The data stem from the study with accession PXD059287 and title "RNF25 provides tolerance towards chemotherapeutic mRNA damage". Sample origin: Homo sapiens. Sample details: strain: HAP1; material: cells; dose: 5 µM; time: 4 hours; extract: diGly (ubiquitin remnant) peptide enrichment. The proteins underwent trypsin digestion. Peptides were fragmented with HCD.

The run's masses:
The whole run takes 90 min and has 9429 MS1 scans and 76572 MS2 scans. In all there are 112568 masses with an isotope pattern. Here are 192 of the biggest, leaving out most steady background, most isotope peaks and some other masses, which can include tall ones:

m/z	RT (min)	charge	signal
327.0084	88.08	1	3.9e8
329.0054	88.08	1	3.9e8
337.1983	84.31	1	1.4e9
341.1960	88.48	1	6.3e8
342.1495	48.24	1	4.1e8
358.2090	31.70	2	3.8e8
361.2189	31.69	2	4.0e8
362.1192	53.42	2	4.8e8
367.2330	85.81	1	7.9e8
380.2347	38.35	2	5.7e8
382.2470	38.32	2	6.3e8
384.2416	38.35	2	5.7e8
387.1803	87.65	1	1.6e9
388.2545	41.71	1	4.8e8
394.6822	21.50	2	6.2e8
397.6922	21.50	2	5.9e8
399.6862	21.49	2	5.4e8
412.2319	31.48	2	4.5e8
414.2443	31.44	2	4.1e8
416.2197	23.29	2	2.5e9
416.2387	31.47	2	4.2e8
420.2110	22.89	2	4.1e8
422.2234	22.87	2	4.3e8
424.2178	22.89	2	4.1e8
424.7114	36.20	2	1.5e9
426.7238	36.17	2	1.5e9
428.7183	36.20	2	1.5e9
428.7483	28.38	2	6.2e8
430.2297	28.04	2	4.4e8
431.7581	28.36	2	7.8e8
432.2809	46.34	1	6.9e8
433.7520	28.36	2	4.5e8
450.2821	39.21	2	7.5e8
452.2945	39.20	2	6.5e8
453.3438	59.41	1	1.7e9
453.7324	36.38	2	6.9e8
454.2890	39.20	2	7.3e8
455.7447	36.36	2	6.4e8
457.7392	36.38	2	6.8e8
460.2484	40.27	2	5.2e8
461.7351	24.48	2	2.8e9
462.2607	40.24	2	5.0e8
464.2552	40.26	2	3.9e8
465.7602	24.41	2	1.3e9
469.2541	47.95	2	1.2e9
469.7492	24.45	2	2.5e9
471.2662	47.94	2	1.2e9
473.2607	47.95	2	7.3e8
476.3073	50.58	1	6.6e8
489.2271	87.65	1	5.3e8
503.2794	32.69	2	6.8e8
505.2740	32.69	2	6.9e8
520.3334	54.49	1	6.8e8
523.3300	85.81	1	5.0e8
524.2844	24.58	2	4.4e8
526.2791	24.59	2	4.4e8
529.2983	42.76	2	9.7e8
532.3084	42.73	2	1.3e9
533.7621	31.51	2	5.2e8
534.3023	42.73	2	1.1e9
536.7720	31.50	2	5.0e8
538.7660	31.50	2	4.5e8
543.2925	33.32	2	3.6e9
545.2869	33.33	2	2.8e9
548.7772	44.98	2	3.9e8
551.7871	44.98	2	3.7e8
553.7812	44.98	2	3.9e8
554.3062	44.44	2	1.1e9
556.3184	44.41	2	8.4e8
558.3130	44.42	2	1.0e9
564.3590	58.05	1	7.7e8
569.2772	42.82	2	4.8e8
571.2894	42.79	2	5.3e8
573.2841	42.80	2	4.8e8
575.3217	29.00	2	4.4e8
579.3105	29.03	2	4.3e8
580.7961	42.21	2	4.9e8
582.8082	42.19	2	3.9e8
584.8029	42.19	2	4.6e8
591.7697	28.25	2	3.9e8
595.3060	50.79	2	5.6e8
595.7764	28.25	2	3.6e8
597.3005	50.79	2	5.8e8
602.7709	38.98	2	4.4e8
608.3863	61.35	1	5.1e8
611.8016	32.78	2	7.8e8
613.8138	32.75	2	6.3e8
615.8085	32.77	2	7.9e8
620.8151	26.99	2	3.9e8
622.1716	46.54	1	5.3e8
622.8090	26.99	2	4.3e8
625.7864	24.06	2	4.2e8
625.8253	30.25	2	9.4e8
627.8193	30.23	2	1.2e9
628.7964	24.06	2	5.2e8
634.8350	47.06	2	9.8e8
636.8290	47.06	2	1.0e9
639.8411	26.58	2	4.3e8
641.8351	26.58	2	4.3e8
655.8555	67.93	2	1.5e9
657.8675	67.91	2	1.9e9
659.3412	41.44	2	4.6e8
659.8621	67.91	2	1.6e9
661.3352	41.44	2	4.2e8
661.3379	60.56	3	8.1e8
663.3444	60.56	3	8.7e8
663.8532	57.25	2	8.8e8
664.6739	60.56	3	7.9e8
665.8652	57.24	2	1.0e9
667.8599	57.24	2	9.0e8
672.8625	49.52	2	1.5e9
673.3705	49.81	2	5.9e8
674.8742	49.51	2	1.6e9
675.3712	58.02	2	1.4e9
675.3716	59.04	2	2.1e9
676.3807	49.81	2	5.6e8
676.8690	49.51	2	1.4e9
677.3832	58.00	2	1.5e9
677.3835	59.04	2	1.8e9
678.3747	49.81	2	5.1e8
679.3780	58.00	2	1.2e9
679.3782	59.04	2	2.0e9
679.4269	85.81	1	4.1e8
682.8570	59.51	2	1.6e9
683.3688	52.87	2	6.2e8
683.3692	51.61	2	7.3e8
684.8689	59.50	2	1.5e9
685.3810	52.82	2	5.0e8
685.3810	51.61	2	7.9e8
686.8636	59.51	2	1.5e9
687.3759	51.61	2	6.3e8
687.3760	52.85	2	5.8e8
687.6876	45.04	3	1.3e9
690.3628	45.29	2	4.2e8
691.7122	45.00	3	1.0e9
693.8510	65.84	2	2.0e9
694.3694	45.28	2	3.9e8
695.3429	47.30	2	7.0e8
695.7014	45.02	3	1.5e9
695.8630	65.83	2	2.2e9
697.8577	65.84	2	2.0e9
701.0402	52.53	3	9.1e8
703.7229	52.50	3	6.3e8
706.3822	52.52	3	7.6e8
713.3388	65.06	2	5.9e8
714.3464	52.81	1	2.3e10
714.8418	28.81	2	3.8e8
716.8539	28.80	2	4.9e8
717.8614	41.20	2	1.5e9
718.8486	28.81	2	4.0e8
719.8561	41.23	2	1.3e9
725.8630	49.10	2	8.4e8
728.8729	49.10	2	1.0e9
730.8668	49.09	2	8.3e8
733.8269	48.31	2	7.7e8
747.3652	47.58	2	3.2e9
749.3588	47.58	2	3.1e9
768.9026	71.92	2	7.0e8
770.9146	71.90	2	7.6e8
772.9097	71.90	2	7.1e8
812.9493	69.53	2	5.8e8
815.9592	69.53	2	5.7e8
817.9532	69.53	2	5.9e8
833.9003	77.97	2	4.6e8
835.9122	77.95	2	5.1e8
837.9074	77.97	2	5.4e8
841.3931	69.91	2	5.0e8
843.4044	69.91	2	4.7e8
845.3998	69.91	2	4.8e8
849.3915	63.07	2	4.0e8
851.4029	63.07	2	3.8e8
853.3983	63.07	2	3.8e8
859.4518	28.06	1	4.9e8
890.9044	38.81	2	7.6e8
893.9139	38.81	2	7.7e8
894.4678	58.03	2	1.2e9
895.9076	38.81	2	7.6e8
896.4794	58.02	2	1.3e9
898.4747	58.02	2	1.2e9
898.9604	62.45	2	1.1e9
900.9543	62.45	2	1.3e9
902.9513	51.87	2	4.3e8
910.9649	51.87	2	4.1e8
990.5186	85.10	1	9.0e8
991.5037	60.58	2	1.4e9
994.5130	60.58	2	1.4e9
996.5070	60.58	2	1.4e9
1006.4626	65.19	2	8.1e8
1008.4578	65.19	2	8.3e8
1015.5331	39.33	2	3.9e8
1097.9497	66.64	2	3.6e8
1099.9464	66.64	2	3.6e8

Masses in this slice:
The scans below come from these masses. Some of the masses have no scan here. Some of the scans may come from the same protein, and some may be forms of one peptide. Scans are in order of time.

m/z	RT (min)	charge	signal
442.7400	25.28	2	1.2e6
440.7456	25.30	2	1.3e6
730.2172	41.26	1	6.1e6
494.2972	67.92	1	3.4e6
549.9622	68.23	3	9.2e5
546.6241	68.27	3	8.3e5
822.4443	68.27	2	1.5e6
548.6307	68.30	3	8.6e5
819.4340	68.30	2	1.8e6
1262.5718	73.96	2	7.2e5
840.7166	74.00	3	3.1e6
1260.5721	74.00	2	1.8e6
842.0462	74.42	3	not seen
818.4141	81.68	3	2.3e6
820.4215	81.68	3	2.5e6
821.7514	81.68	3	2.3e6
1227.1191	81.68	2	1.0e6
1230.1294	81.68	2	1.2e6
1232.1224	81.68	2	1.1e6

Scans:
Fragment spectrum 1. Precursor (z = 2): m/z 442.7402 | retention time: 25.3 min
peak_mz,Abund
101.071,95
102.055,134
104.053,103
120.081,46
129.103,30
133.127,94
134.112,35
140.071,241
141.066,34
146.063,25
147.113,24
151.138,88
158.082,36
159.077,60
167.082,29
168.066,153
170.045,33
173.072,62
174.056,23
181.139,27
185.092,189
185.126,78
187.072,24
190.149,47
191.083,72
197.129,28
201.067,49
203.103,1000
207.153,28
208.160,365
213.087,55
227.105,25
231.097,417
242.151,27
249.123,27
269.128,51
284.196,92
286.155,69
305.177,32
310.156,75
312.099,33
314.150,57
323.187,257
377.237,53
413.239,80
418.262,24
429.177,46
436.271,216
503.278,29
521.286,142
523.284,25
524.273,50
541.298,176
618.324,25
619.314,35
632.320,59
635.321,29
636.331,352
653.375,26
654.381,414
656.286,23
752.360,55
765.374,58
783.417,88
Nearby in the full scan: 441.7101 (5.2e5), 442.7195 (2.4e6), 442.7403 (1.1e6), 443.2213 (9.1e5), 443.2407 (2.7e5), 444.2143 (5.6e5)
Annotation: Q immonium (101.071), E immonium (102.055), y1 (185.126), a2 (203.103), b2-H2O (213.087), b2 (231.097), y2 (284.196), y3 (413.239), y4-H2O (523.284), y4-NH3 (524.273), y4 (541.298), y5 (654.381), y6 (783.417)
Sequences that fit:
1) TELQEVR[+10.0083], almost certain
From: Optic atrophy 3 protein (OPA3, Q9H6K4)

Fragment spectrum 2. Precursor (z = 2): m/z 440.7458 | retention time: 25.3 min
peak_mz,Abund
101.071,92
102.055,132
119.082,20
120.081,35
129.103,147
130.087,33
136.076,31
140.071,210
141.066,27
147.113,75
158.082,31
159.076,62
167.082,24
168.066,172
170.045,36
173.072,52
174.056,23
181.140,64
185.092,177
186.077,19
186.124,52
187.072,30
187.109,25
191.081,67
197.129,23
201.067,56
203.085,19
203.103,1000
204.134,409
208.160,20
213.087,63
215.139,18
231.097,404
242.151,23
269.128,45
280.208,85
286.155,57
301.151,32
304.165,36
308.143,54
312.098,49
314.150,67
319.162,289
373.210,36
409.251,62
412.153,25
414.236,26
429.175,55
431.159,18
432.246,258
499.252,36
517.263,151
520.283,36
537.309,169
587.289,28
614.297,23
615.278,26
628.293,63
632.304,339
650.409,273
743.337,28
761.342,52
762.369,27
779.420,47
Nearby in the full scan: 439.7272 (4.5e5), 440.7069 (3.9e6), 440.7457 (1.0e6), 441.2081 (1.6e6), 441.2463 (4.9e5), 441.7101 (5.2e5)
Compared with scan 1, this peptide measures about 3.99 Da lighter. Recurring here: scan 1's b2. Moved by the same mass: scan 1's y1 to 181.140, y2 to 280.208, y3 to 409.251, y4 to 537.309.
Annotation: Q immonium (101.071), E immonium (102.055), y1 (181.140), a2 (203.103), b2-H2O (213.087), b2 (231.097), y2 (280.208), y3 (409.251), y4-NH3 (520.283), y4 (537.309)
Sequences that fit:
1) TELQEVR[+6.0201], almost certain
From: Optic atrophy 3 protein (OPA3, Q9H6K4)

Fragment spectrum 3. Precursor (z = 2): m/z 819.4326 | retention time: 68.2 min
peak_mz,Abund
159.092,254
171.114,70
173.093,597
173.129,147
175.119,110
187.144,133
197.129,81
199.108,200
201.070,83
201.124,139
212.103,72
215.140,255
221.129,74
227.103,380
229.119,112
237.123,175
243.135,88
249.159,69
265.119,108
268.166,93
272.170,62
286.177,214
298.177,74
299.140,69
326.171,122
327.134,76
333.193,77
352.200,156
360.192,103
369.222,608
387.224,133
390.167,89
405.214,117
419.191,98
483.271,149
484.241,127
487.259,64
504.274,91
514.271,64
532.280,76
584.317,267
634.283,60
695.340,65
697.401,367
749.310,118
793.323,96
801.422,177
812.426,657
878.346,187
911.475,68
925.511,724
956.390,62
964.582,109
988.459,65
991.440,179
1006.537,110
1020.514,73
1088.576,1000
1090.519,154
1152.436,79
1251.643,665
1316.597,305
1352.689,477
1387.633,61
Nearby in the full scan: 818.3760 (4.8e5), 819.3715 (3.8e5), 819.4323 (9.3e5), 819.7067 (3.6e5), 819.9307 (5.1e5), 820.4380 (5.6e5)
Annotation: b2 (173.093), y1 (175.119), int(LT-CO) (187.144), int(LT-H2O) (197.129), int(LD-CO) (201.124), int(NP) (212.103), int(LT) (215.140), int(LD) (229.119), int(TY-CO) (237.123), int(TY) (265.119), b3-H2O (268.166), y2 (272.170), b3 (286.177), int(YY-CO) (299.140), int(YY) (327.134), y3-NH3 (352.200), y3 (369.222), b4 (387.224), y4 (483.271), b5-H2O (532.280), y5 (584.317), b6-H2O (695.340), y6 (697.401), y7 (812.426), y8 (925.511), y9 (1088.576), y10 (1251.643), y11 (1352.689)
Sequences that fit:
1) TALTYYLDITNPPR, almost certain
From: NADPH--cytochrome P450 reductase (POR, P16435)

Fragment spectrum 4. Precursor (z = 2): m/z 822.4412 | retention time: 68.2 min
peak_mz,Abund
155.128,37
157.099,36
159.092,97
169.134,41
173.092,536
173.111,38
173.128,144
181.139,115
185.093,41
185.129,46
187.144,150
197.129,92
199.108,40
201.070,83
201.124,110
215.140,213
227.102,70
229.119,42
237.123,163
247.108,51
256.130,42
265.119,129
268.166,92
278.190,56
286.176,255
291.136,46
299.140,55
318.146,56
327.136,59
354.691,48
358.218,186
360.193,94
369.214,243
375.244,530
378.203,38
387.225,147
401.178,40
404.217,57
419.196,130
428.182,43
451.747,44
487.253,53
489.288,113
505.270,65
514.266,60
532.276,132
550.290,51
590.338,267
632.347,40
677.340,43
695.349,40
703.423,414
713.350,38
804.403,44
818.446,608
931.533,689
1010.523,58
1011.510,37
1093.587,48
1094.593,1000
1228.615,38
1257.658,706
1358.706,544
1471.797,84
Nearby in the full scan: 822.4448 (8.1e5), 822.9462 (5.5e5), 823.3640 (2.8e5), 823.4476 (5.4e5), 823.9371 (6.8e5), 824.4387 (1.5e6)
Against scan 3, the neutral mass is about 6.02 Da heavier. The peaks in common include that scan's b2, b3 and b4. Shifted by that mass: that scan's y1 to 181.139, y2 to 278.190, y3 to 375.244, y4 to 489.288, y5 to 590.338.
Annotation: b2 (173.092), y1 (181.139), int(AL) (185.129), int(LT-CO) (187.144), int(LT-H2O) (197.129), int(LD-CO) (201.124), int(LT) (215.140), int(LD) (229.119), int(TY-CO) (237.123), int(TY-H2O) (247.108), int(TY) (265.119), b3-H2O (268.166), y2 (278.190), b3 (286.176), int(YY-CO) (299.140), int(YY) (327.136), y3-NH3 (358.218), int(LTY-H2O) (360.193), b4-H2O (369.214), y3 (375.244), int(LTY) (378.203), b4 (387.225), int(TYY) (428.182), y4 (489.288), b5-H2O (532.276), b5 (550.290), y5 (590.338), y6 (703.423), b6 (713.350), y7 (818.446), y8 (931.533), y9 (1094.593), y10 (1257.658), y11 (1358.706), y12 (1471.797)
Sequences that fit:
1) TALTYYLDITNPPR[+6.0201], almost certain
From: NADPH--cytochrome P450 reductase (POR, P16435)

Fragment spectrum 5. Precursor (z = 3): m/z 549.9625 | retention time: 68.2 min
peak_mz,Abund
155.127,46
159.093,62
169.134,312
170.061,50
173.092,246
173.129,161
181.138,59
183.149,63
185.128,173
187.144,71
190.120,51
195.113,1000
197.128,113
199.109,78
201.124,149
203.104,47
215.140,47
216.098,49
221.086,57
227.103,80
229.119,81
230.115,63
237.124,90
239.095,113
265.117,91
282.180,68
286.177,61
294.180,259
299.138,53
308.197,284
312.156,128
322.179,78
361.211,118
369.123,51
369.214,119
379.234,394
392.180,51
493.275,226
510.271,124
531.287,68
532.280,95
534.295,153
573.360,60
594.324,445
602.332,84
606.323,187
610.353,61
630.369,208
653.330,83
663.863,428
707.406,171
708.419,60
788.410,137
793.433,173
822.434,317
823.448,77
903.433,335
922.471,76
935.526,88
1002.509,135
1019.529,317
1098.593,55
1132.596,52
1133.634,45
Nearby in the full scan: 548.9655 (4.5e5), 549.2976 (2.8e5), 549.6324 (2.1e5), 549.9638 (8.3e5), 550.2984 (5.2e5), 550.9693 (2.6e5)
Relative to scan 3, this peptide measures about 10.02 Da heavier. The peaks in common include that scan's b2 and b3. Shifted by that mass: scan 3's y1 to 185.128, y2 to 282.180, y3 to 379.234, y4 to 493.275, y5 to 594.324.
Annotation: b2 (173.092), y1 (185.128), y3^2+ (190.120), y2 (282.180), b3 (286.177), b4-H2O (369.214), y3 (379.234), int(YLD) (392.180), y4 (493.275), b5-H2O (532.280), y5 (594.324), y6 (707.406), y7 (822.434), y8 (935.526), y9 (1098.593)
Sequences that fit:
1) TALTYYLDITNPPR[+10.0083], almost certain
From: NADPH--cytochrome P450 reductase (POR, P16435)

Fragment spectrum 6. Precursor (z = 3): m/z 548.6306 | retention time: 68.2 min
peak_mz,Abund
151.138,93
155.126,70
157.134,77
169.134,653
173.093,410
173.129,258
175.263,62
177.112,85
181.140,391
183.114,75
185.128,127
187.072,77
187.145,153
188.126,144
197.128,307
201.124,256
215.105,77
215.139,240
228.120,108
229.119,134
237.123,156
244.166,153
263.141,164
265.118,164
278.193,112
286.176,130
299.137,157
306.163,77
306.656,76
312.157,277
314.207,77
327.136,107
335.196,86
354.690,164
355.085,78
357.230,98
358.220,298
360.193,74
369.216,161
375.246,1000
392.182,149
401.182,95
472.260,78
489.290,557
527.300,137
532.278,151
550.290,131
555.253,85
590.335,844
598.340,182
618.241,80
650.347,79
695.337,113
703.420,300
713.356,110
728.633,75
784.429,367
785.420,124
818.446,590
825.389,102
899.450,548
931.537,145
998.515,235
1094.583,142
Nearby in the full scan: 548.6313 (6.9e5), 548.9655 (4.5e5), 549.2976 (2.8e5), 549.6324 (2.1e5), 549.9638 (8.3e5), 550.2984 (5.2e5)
The same neutral mass as scan 4, at another charge and at about the same time. Recurring here: that scan's y2, y3, y4, y5, y6, y7, y8 and y9.
Annotation: int(AL-CO) (157.134), b2 (173.093), y1 (181.140), int(AL) (185.128), int(LT-CO) (187.145), y3^2+ (188.126), int(LT-H2O) (197.128), int(LD-CO) (201.124), int(LT) (215.139), int(LD) (229.119), int(TY-CO) (237.123), int(TY) (265.118), y2 (278.193), b3 (286.176), int(YY-CO) (299.137), int(YY) (327.136), y3-NH3 (358.220), b4-H2O (369.216), y3 (375.246), int(YLD) (392.182), y4-NH3 (472.260), y4 (489.290), b5-H2O (532.278), b5 (550.290), y5 (590.335), b6-H2O (695.337), y6 (703.420), b6 (713.356), y7 (818.446), y8 (931.537), y9 (1094.583)
Sequences that fit:
1) TALTYYLDITNPPR[+6.0201], almost certain
From: NADPH--cytochrome P450 reductase (POR, P16435)

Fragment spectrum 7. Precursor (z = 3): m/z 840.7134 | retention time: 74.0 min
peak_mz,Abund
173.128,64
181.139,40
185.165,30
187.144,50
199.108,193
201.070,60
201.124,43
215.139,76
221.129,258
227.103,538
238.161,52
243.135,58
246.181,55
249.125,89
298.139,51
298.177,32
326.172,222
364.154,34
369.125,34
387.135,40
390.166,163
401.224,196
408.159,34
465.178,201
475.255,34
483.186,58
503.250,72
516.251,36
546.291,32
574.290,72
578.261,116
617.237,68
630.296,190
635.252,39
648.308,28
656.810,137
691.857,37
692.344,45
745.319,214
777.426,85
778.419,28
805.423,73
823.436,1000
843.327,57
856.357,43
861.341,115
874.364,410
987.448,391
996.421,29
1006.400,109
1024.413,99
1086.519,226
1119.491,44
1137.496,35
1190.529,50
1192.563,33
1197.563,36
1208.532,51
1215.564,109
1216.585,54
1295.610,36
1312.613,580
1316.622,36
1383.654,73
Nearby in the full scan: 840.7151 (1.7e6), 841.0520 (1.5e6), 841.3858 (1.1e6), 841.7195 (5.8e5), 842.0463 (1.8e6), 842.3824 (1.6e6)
Annotation: y1 (181.139), int(TP) (199.108), int(LE-CO) (215.139), a2 (221.129), int(PE) (227.103), y2 (238.161), int(LE) (243.135), b2 (249.125), int(APE) (298.139), int(PEV) (326.172), int(C[+125.0477]GT-H2O) (369.125), int(C[+125.0477]GT) (387.135), int(PEY) (390.166), y3 (401.224), int(PEYL) (503.250), y4 (516.251), int(PEYLA) (574.290), b5-H2O (617.237), y5 (630.296), b5 (635.252), y11^2+ (656.810), y6 (745.319), y7-H2O (856.357), b7 (861.341), y7 (874.364), y8 (987.448), a8 (996.421), b8-H2O (1006.400), b8 (1024.413), y9 (1086.519), b9-H2O (1119.491), b9 (1137.496), b10-H2O (1190.529), b10 (1208.532), y10 (1215.564), y11 (1312.613), y12 (1383.654)
Sequences that fit:
1) TFC[+125.0477]GTPEYLAPEVLEDNDYGR[+6.0201], highly likely
From: RAC-gamma serine/threonine-protein kinase (AKT3, Q9Y243) (or a close relative)

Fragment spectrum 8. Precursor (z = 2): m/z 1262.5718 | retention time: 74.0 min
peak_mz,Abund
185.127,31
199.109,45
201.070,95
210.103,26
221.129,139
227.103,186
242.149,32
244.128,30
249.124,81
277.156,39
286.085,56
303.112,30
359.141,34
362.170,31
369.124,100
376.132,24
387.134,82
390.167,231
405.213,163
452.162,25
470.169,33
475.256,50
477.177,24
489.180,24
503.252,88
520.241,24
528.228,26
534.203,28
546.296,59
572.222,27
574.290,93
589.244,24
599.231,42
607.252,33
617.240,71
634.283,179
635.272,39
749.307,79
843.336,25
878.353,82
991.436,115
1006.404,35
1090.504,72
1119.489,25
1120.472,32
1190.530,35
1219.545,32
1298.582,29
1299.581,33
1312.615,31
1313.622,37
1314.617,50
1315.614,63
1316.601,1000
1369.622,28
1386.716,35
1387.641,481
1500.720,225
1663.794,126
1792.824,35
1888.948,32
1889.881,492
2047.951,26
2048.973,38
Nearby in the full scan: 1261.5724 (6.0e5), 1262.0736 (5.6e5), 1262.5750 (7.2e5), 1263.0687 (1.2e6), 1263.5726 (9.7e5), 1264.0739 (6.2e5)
Compared with scan 7, this peptide measures about 4.01 Da heavier. Recurring here: scan 7's b2. Shifted by that mass: that scan's y8 to 991.436, y11 to 1316.601, y12 to 1387.641.
Annotation: y1 (185.127), int(TP) (199.109), a2 (221.129), int(PE) (227.103), y2 (242.149), b2 (249.124), int(YL) (277.156), int(C[+125.0477]G) (286.085), int(C[+125.0477]GT-H2O) (369.124), int(FC[+125.0477]) (376.132), int(C[+125.0477]GT) (387.134), int(PEY) (390.167), y3 (405.213), b3 (477.177), int(PEYL) (503.252), y4 (520.241), b4 (534.203), int(PEYLA) (574.290), b5-H2O (617.240), y5 (634.283), y6 (749.307), b7-H2O (843.336), y7 (878.353), y8 (991.436), b8-H2O (1006.404), y9 (1090.504), b9-H2O (1119.489), b10-H2O (1190.530), y10 (1219.545), y11-H2O (1298.582), y11-NH3 (1299.581), y11 (1316.601), y12-H2O (1369.622), y12 (1387.641), y13 (1500.720), y14 (1663.794), y15 (1792.824), y16 (1889.881), y18 (2047.951)
Sequences that fit:
1) TFC[+125.0477]GTPEYLAPEVLEDNDYGR[+10.0083], highly likely
From: RAC-gamma serine/threonine-protein kinase (AKT3, Q9Y243) (or a close relative)

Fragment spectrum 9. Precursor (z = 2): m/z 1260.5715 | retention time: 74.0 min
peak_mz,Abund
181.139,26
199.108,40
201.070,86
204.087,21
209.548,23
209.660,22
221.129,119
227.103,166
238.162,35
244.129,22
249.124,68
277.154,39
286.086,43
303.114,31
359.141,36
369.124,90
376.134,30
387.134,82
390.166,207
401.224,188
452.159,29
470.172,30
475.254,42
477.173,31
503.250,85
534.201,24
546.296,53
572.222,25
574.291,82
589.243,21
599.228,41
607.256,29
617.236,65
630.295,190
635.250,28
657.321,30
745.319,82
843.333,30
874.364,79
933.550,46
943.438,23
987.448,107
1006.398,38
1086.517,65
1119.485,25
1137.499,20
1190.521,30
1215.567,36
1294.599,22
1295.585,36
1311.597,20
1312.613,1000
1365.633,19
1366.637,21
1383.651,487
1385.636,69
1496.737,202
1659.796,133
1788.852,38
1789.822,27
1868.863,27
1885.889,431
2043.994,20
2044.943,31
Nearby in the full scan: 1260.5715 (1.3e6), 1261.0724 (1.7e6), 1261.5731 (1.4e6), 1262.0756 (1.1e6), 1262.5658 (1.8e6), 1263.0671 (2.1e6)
Same neutral mass as scan 7, at another charge and at about the same time. Recurring here: that scan's y5, y6, y7, y8, y9, y10, y11 and y12.
Annotation: y1 (181.139), int(TP) (199.108), a2 (221.129), int(PE) (227.103), y2 (238.162), b2 (249.124), int(YL) (277.154), int(C[+125.0477]G) (286.086), int(C[+125.0477]GT-H2O) (369.124), int(FC[+125.0477]) (376.134), int(C[+125.0477]GT) (387.134), int(PEY) (390.166), y3 (401.224), int(PEYL) (503.250), b4 (534.201), int(PEYLA) (574.291), a5 (607.256), b5-H2O (617.236), y5 (630.295), b5 (635.250), y6 (745.319), b7-H2O (843.333), y7 (874.364), y16^2+ (943.438), y8 (987.448), b8-H2O (1006.398), y9 (1086.517), b9-H2O (1119.485), b9 (1137.499), b10-H2O (1190.521), y10 (1215.567), y11-H2O (1294.599), y11-NH3 (1295.585), y11 (1312.613), y12-H2O (1365.633), y12-NH3 (1366.637), y12 (1383.651), y13 (1496.737), y14 (1659.796), y15 (1788.852), y16-NH3 (1868.863), y16 (1885.889)
Sequences that fit:
1) TFC[+125.0477]GTPEYLAPEVLEDNDYGR[+6.0201], highly likely
From: RAC-gamma serine/threonine-protein kinase (AKT3, Q9Y243) (or a close relative)

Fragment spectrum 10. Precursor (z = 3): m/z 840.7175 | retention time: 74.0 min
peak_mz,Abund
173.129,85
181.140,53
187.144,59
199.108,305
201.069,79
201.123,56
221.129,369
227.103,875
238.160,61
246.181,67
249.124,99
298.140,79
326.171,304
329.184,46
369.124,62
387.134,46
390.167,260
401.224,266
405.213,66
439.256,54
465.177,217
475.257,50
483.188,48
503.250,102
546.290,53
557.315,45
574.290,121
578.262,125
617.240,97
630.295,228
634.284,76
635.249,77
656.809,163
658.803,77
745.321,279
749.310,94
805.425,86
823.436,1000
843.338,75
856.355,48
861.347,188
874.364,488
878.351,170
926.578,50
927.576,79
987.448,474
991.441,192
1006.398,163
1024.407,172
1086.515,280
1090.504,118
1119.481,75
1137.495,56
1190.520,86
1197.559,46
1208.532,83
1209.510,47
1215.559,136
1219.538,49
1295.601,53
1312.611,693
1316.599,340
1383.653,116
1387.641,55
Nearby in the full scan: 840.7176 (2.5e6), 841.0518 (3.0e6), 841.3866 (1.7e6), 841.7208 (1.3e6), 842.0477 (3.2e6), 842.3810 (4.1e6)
Same neutral mass as scan 9, at another charge and at about the same time. The peaks in common include that scan's y5, y6, y7, y8, y9, y10, y11 and y12.
Annotation: y1 (181.140), int(TP) (199.108), a2 (221.129), int(PE) (227.103), y2 (238.160), b2 (249.124), int(APE) (298.140), int(PEV) (326.171), int(C[+125.0477]GT-H2O) (369.124), int(C[+125.0477]GT) (387.134), int(PEY) (390.167), y3 (401.224), int(PEVL) (439.256), int(PEYL) (503.250), int(PEYLA) (574.290), b5-H2O (617.240), y5 (630.295), b5 (635.249), y11^2+ (656.809), y6 (745.321), b7-H2O (843.338), y7-H2O (856.355), b7 (861.347), y7 (874.364), y8 (987.448), b8-H2O (1006.398), b8 (1024.407), y9 (1086.515), b9-H2O (1119.481), b9 (1137.495), b10-H2O (1190.520), y10-H2O (1197.559), b10 (1208.532), y10 (1215.559), y11 (1312.611), y12 (1383.653)
Sequences that fit:
1) TFC[+125.0477]GTPEYLAPEVLEDNDYGR[+6.0201], highly likely
From: RAC-gamma serine/threonine-protein kinase (AKT3, Q9Y243) (or a close relative)

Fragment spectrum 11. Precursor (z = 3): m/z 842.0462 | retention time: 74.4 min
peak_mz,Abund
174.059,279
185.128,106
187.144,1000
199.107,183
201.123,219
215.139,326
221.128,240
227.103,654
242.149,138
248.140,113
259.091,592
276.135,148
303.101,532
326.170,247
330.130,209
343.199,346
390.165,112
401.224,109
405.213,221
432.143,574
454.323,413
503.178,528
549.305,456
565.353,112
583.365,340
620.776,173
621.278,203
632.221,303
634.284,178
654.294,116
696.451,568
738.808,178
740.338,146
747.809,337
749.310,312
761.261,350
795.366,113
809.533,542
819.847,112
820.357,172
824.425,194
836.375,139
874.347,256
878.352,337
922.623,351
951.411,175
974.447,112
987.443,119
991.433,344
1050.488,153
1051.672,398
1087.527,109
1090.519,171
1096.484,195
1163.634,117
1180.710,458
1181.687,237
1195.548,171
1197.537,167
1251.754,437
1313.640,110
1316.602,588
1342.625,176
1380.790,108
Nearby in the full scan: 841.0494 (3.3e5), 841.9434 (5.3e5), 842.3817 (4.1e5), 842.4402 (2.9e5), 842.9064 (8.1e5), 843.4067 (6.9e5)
Same neutral mass as scan 8, at another charge and at about the same time. Recurring here: that scan's y1, y2, y3, y5, y6, y7, y8 and y11.
Annotation: y1 (185.128), a2 (221.128), y2 (242.149), y3 (405.213), y5 (634.284), y6 (749.310), precursor-NH3^3+ (836.375), y7 (878.352), y8 (991.433), y11 (1316.602)
Sequences that fit:
1) TFC[+125.0477]GTPEYLAPEVLEDNDYGR[+10.0083], highly likely
From: RAC-gamma serine/threonine-protein kinase (AKT3, Q9Y243) (or a close relative)

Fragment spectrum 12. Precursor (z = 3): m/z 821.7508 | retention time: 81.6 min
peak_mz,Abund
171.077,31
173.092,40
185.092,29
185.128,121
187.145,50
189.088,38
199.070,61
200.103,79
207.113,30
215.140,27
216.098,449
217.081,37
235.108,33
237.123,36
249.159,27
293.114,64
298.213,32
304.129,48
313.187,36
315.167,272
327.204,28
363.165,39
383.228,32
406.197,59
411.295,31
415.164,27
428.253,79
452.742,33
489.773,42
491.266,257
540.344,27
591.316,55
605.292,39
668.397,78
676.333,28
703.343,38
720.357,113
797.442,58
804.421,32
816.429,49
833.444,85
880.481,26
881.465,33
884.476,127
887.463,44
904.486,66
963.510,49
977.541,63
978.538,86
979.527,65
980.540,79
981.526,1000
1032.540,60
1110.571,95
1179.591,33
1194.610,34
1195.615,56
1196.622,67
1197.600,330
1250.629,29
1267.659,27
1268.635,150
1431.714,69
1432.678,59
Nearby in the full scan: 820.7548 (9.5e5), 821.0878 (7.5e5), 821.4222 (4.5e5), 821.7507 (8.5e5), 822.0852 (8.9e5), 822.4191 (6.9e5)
Annotation: int(PS) (185.092), y1 (185.128), int(SE-CO) (189.088), b2-NH3 (199.070), int(AQ) (200.103), int(YA-CO) (207.113), b2 (216.098), int(SE) (217.081), int(YA) (235.108), int(YE) (293.114), y2 (298.213), int(LAQ) (313.187), b3 (315.167), int(NVL) (327.204), int(AQY) (363.165), int(LYE) (406.197), y3 (411.295), b4 (428.253), y8^2+ (491.266), y4 (540.344), b5 (591.316), y5 (668.397), b6-NH3 (703.343), b6 (720.357), y6 (797.442), b7-NH3 (816.429), b7 (833.444), y7 (884.476), b8-NH3 (887.463), b8 (904.486), y8-H2O (963.510), y8 (981.526), b9 (1032.540), y9 (1110.571), y10-H2O (1179.591), b10 (1195.615), b10 13C (1196.622), y10 (1197.600), y11-H2O (1250.629), y11 (1268.635), y12 (1431.714)
Sequences that fit:
1) TNVLYELAQYASEPSEQELLR[+10.0083], almost certain
From: NADPH--cytochrome P450 reductase (POR, P16435)

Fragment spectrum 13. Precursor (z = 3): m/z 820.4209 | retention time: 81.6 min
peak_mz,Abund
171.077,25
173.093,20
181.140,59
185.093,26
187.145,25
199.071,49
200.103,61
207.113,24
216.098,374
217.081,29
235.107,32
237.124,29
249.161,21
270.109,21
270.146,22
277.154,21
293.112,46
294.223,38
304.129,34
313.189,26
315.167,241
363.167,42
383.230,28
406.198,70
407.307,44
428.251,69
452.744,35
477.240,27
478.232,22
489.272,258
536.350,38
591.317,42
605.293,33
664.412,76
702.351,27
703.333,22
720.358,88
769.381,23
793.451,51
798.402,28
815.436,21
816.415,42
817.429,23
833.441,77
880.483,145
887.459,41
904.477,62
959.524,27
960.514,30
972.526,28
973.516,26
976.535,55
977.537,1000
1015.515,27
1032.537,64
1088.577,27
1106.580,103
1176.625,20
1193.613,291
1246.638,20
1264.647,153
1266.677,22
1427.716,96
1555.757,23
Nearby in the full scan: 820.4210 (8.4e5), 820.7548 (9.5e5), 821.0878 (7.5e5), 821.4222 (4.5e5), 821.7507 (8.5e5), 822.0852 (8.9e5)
Relative to scan 12, this peptide measures about 3.99 Da lighter. Recurring here: that scan's b2, b3, b4, b5, b6, b7, b8 and b9. Moved by the same mass: that scan's y1 to 181.140, y2 to 294.223, y3 to 407.307, y4 to 536.350, y5 to 664.412.
Annotation: y1 (181.140), int(PS) (185.093), b2-NH3 (199.071), int(AQ) (200.103), int(YA-CO) (207.113), b2 (216.098), int(SE) (217.081), int(YA) (235.107), int(LY-CO) (249.161), int(LY) (277.154), int(YE) (293.112), y2 (294.223), int(LAQ) (313.189), b3 (315.167), int(AQY) (363.167), int(LYE) (406.198), y3 (407.307), b4 (428.251), y8^2+ (489.272), y4 (536.350), b5 (591.317), y5 (664.412), b6-H2O (702.351), b6-NH3 (703.333), b6 (720.358), y13-H2O^2+ (769.381), y6 (793.451), b7-H2O (815.436), b7-NH3 (816.415), b7 (833.441), y7 (880.483), b8-NH3 (887.459), b8 (904.477), y8-H2O (959.524), y8-NH3 (960.514), y8 (977.537), b9-NH3 (1015.515), b9 (1032.537), y9-H2O (1088.577), y9 (1106.580), y10 (1193.613), y11-H2O (1246.638), y11 (1264.647), y12 (1427.716)
Sequences that fit:
1) TNVLYELAQYASEPSEQELLR[+6.0201], almost certain
From: NADPH--cytochrome P450 reductase (POR, P16435)

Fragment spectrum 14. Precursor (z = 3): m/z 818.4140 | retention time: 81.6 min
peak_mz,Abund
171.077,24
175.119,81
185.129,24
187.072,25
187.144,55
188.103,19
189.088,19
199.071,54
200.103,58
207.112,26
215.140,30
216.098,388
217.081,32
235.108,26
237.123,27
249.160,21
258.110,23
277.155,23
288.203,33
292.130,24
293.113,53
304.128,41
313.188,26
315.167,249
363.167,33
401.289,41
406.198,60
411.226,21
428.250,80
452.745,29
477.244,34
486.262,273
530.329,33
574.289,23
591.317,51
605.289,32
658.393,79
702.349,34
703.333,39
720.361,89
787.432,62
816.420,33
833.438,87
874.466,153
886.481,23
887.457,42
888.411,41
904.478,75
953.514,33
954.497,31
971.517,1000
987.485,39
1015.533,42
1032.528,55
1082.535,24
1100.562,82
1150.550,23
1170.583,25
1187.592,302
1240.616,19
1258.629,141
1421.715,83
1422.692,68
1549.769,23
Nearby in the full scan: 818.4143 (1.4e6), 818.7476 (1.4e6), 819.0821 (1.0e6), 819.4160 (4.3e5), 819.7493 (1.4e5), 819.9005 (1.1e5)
Relative to scan 13, this peptide measures about 6.02 Da lighter. Recurring here: that scan's b2, b3, b4, b5, b6, b7, b8 and b9. Shifted by that mass: that scan's y1 to 175.119, y2 to 288.203, y3 to 401.289, y4 to 530.329, y5 to 658.393.
Annotation: y1 (175.119), int(LA) (185.129), a2 (188.103), int(SE-CO) (189.088), b2-NH3 (199.071), int(AQ) (200.103), int(YA-CO) (207.112), b2 (216.098), int(SE) (217.081), int(YA) (235.108), int(LY-CO) (249.160), int(EQ) (258.110), int(LY) (277.155), y2 (288.203), int(QY) (292.130), int(YE) (293.113), int(LAQ) (313.188), b3 (315.167), int(AQY) (363.167), y3 (401.289), int(LYE) (406.198), b4-NH3 (411.226), b4 (428.250), y8^2+ (486.262), y4 (530.329), b5-NH3 (574.289), b5 (591.317), y5 (658.393), b6-H2O (702.349), b6-NH3 (703.333), b6 (720.361), y6 (787.432), b7-NH3 (816.420), b7 (833.438), y7 (874.466), b8-NH3 (887.457), b8 (904.478), y8-H2O (953.514), y8-NH3 (954.497), y8 (971.517), b9 (1032.528), y9 (1100.562), y10 (1187.592), y11-H2O (1240.616), y11 (1258.629)
Sequences that fit:
1) TNVLYELAQYASEPSEQELLR, almost certain
From: NADPH--cytochrome P450 reductase (POR, P16435)

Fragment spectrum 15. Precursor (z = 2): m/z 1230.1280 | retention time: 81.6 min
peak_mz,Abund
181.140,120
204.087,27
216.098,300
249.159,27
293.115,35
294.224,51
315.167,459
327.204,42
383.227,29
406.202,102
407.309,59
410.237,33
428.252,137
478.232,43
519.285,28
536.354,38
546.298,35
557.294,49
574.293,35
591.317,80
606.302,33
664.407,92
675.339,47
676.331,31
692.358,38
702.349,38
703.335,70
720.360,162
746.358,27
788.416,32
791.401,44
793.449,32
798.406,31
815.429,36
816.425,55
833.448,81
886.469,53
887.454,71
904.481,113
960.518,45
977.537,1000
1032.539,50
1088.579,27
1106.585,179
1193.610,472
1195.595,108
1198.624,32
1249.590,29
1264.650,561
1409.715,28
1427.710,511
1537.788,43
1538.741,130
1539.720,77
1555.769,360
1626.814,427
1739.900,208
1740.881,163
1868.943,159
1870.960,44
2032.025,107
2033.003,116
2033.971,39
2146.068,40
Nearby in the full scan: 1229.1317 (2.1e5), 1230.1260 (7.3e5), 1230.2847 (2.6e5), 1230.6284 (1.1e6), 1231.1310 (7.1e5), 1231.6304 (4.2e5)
The same neutral mass as scan 13, at another charge and at about the same time. Recurring here: that scan's y4, y5, y6, y8, y9, y10, y11 and y12.
Annotation: y1 (181.140), b2 (216.098), int(YE) (293.115), y2 (294.224), b3 (315.167), int(NVL) (327.204), y3 (407.309), b4-H2O (410.237), b4 (428.252), int(LYEL) (519.285), y4 (536.354), b5-NH3 (574.293), b5 (591.317), y5 (664.407), b6-H2O (702.349), b6-NH3 (703.335), b6 (720.360), y6 (793.449), b7-H2O (815.429), b7-NH3 (816.425), b7 (833.448), b8-H2O (886.469), b8-NH3 (887.454), b8 (904.481), y8-NH3 (960.518), y8 (977.537), b9 (1032.539), y9-H2O (1088.579), y9 (1106.585), y10 (1193.610), b10 (1195.595), y11 (1264.650), y12-H2O (1409.715), y12 (1427.710), y13-NH3 (1538.741), y13 (1555.769), y14 (1626.814), y15 (1739.900), y16 (1868.943), y17 (2032.025)
Sequences that fit:
1) TNVLYELAQYASEPSEQELLR[+6.0201], almost certain
From: NADPH--cytochrome P450 reductase (POR, P16435)

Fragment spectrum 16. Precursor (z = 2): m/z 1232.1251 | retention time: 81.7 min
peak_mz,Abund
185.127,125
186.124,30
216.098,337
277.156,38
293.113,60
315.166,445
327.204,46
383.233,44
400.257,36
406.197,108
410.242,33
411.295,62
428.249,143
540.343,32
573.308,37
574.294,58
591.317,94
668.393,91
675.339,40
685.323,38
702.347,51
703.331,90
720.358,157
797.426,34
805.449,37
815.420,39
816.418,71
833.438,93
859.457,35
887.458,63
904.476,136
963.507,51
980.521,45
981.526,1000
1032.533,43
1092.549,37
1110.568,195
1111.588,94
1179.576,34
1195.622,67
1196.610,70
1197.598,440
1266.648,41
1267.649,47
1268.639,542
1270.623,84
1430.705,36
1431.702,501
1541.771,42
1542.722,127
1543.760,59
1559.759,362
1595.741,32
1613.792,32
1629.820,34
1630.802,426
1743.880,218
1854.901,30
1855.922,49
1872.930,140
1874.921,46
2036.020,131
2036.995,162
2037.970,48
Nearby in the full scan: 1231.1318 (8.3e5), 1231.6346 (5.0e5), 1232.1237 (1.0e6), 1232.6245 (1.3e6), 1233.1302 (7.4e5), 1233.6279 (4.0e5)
The same neutral mass as scan 12, at another charge and at about the same time. Shared peaks include that scan's y4, y5, y6, y8, y9, y10, y11 and y12.
Annotation: y1 (185.127), b2 (216.098), int(LY) (277.156), int(YE) (293.113), b3 (315.166), int(NVL) (327.204), a4 (400.257), int(LYE) (406.197), b4-H2O (410.242), y3 (411.295), b4 (428.249), y4 (540.343), b5-H2O (573.308), b5-NH3 (574.294), b5 (591.317), y5 (668.393), b6-H2O (702.347), b6-NH3 (703.331), b6 (720.358), y6 (797.426), a7 (805.449), b7-H2O (815.420), b7-NH3 (816.418), b7 (833.438), b8-NH3 (887.458), b8 (904.476), y8-H2O (963.507), y8 (981.526), b9 (1032.533), y9-H2O (1092.549), y9 (1110.568), y10-H2O (1179.576), b10 (1195.622), y10 (1197.598), b11 (1266.648), b11 13C (1267.649), y11 (1268.639), y12 (1431.702), y13-H2O (1541.771), y13-NH3 (1542.722), y13 (1559.759), y14-NH3 (1613.792), y14 (1630.802), y15 (1743.880), y16-H2O (1854.901), y16-NH3 (1855.922), y16 (1872.930), y17 (2036.020)
Sequences that fit:
1) TNVLYELAQYASEPSEQELLR[+10.0083], almost certain
From: NADPH--cytochrome P450 reductase (POR, P16435)

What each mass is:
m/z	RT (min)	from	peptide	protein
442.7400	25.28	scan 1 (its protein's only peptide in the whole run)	TELQEVR[+10.0083]	OPA3 (rests on one peptide)
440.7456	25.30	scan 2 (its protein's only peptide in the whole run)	TELQEVR[+6.0201]	OPA3 (rests on one peptide)
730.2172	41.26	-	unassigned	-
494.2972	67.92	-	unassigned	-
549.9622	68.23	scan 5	TALTYYLDITNPPR[+10.0083]	POR
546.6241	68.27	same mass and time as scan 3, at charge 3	TALTYYLDITNPPR	POR
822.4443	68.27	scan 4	TALTYYLDITNPPR[+6.0201]	POR
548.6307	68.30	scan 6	TALTYYLDITNPPR[+6.0201]	POR
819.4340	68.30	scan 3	TALTYYLDITNPPR	POR
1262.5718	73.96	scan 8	TFC[+125.0477]GTPEYLAPEVLEDNDYGR[+10.0083]	AKT3 (or a close relative)
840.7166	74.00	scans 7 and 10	TFC[+125.0477]GTPEYLAPEVLEDNDYGR[+6.0201]	AKT3 (or a close relative)
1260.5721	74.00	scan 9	TFC[+125.0477]GTPEYLAPEVLEDNDYGR[+6.0201]	AKT3 (or a close relative)
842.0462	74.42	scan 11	TFC[+125.0477]GTPEYLAPEVLEDNDYGR[+10.0083]	AKT3 (or a close relative)
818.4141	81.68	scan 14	TNVLYELAQYASEPSEQELLR	POR
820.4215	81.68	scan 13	TNVLYELAQYASEPSEQELLR[+6.0201]	POR
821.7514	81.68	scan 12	TNVLYELAQYASEPSEQELLR[+10.0083]	POR
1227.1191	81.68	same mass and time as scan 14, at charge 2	TNVLYELAQYASEPSEQELLR	POR
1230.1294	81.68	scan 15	TNVLYELAQYASEPSEQELLR[+6.0201]	POR
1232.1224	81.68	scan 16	TNVLYELAQYASEPSEQELLR[+10.0083]	POR

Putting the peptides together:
- Scans 3, 4, 5, 6, 12, 13, 14, 15 and 16: 2 peptides of NADPH--cytochrome P450 reductase (POR, P16435). These scans cover residues 369-403 of its 677 residues.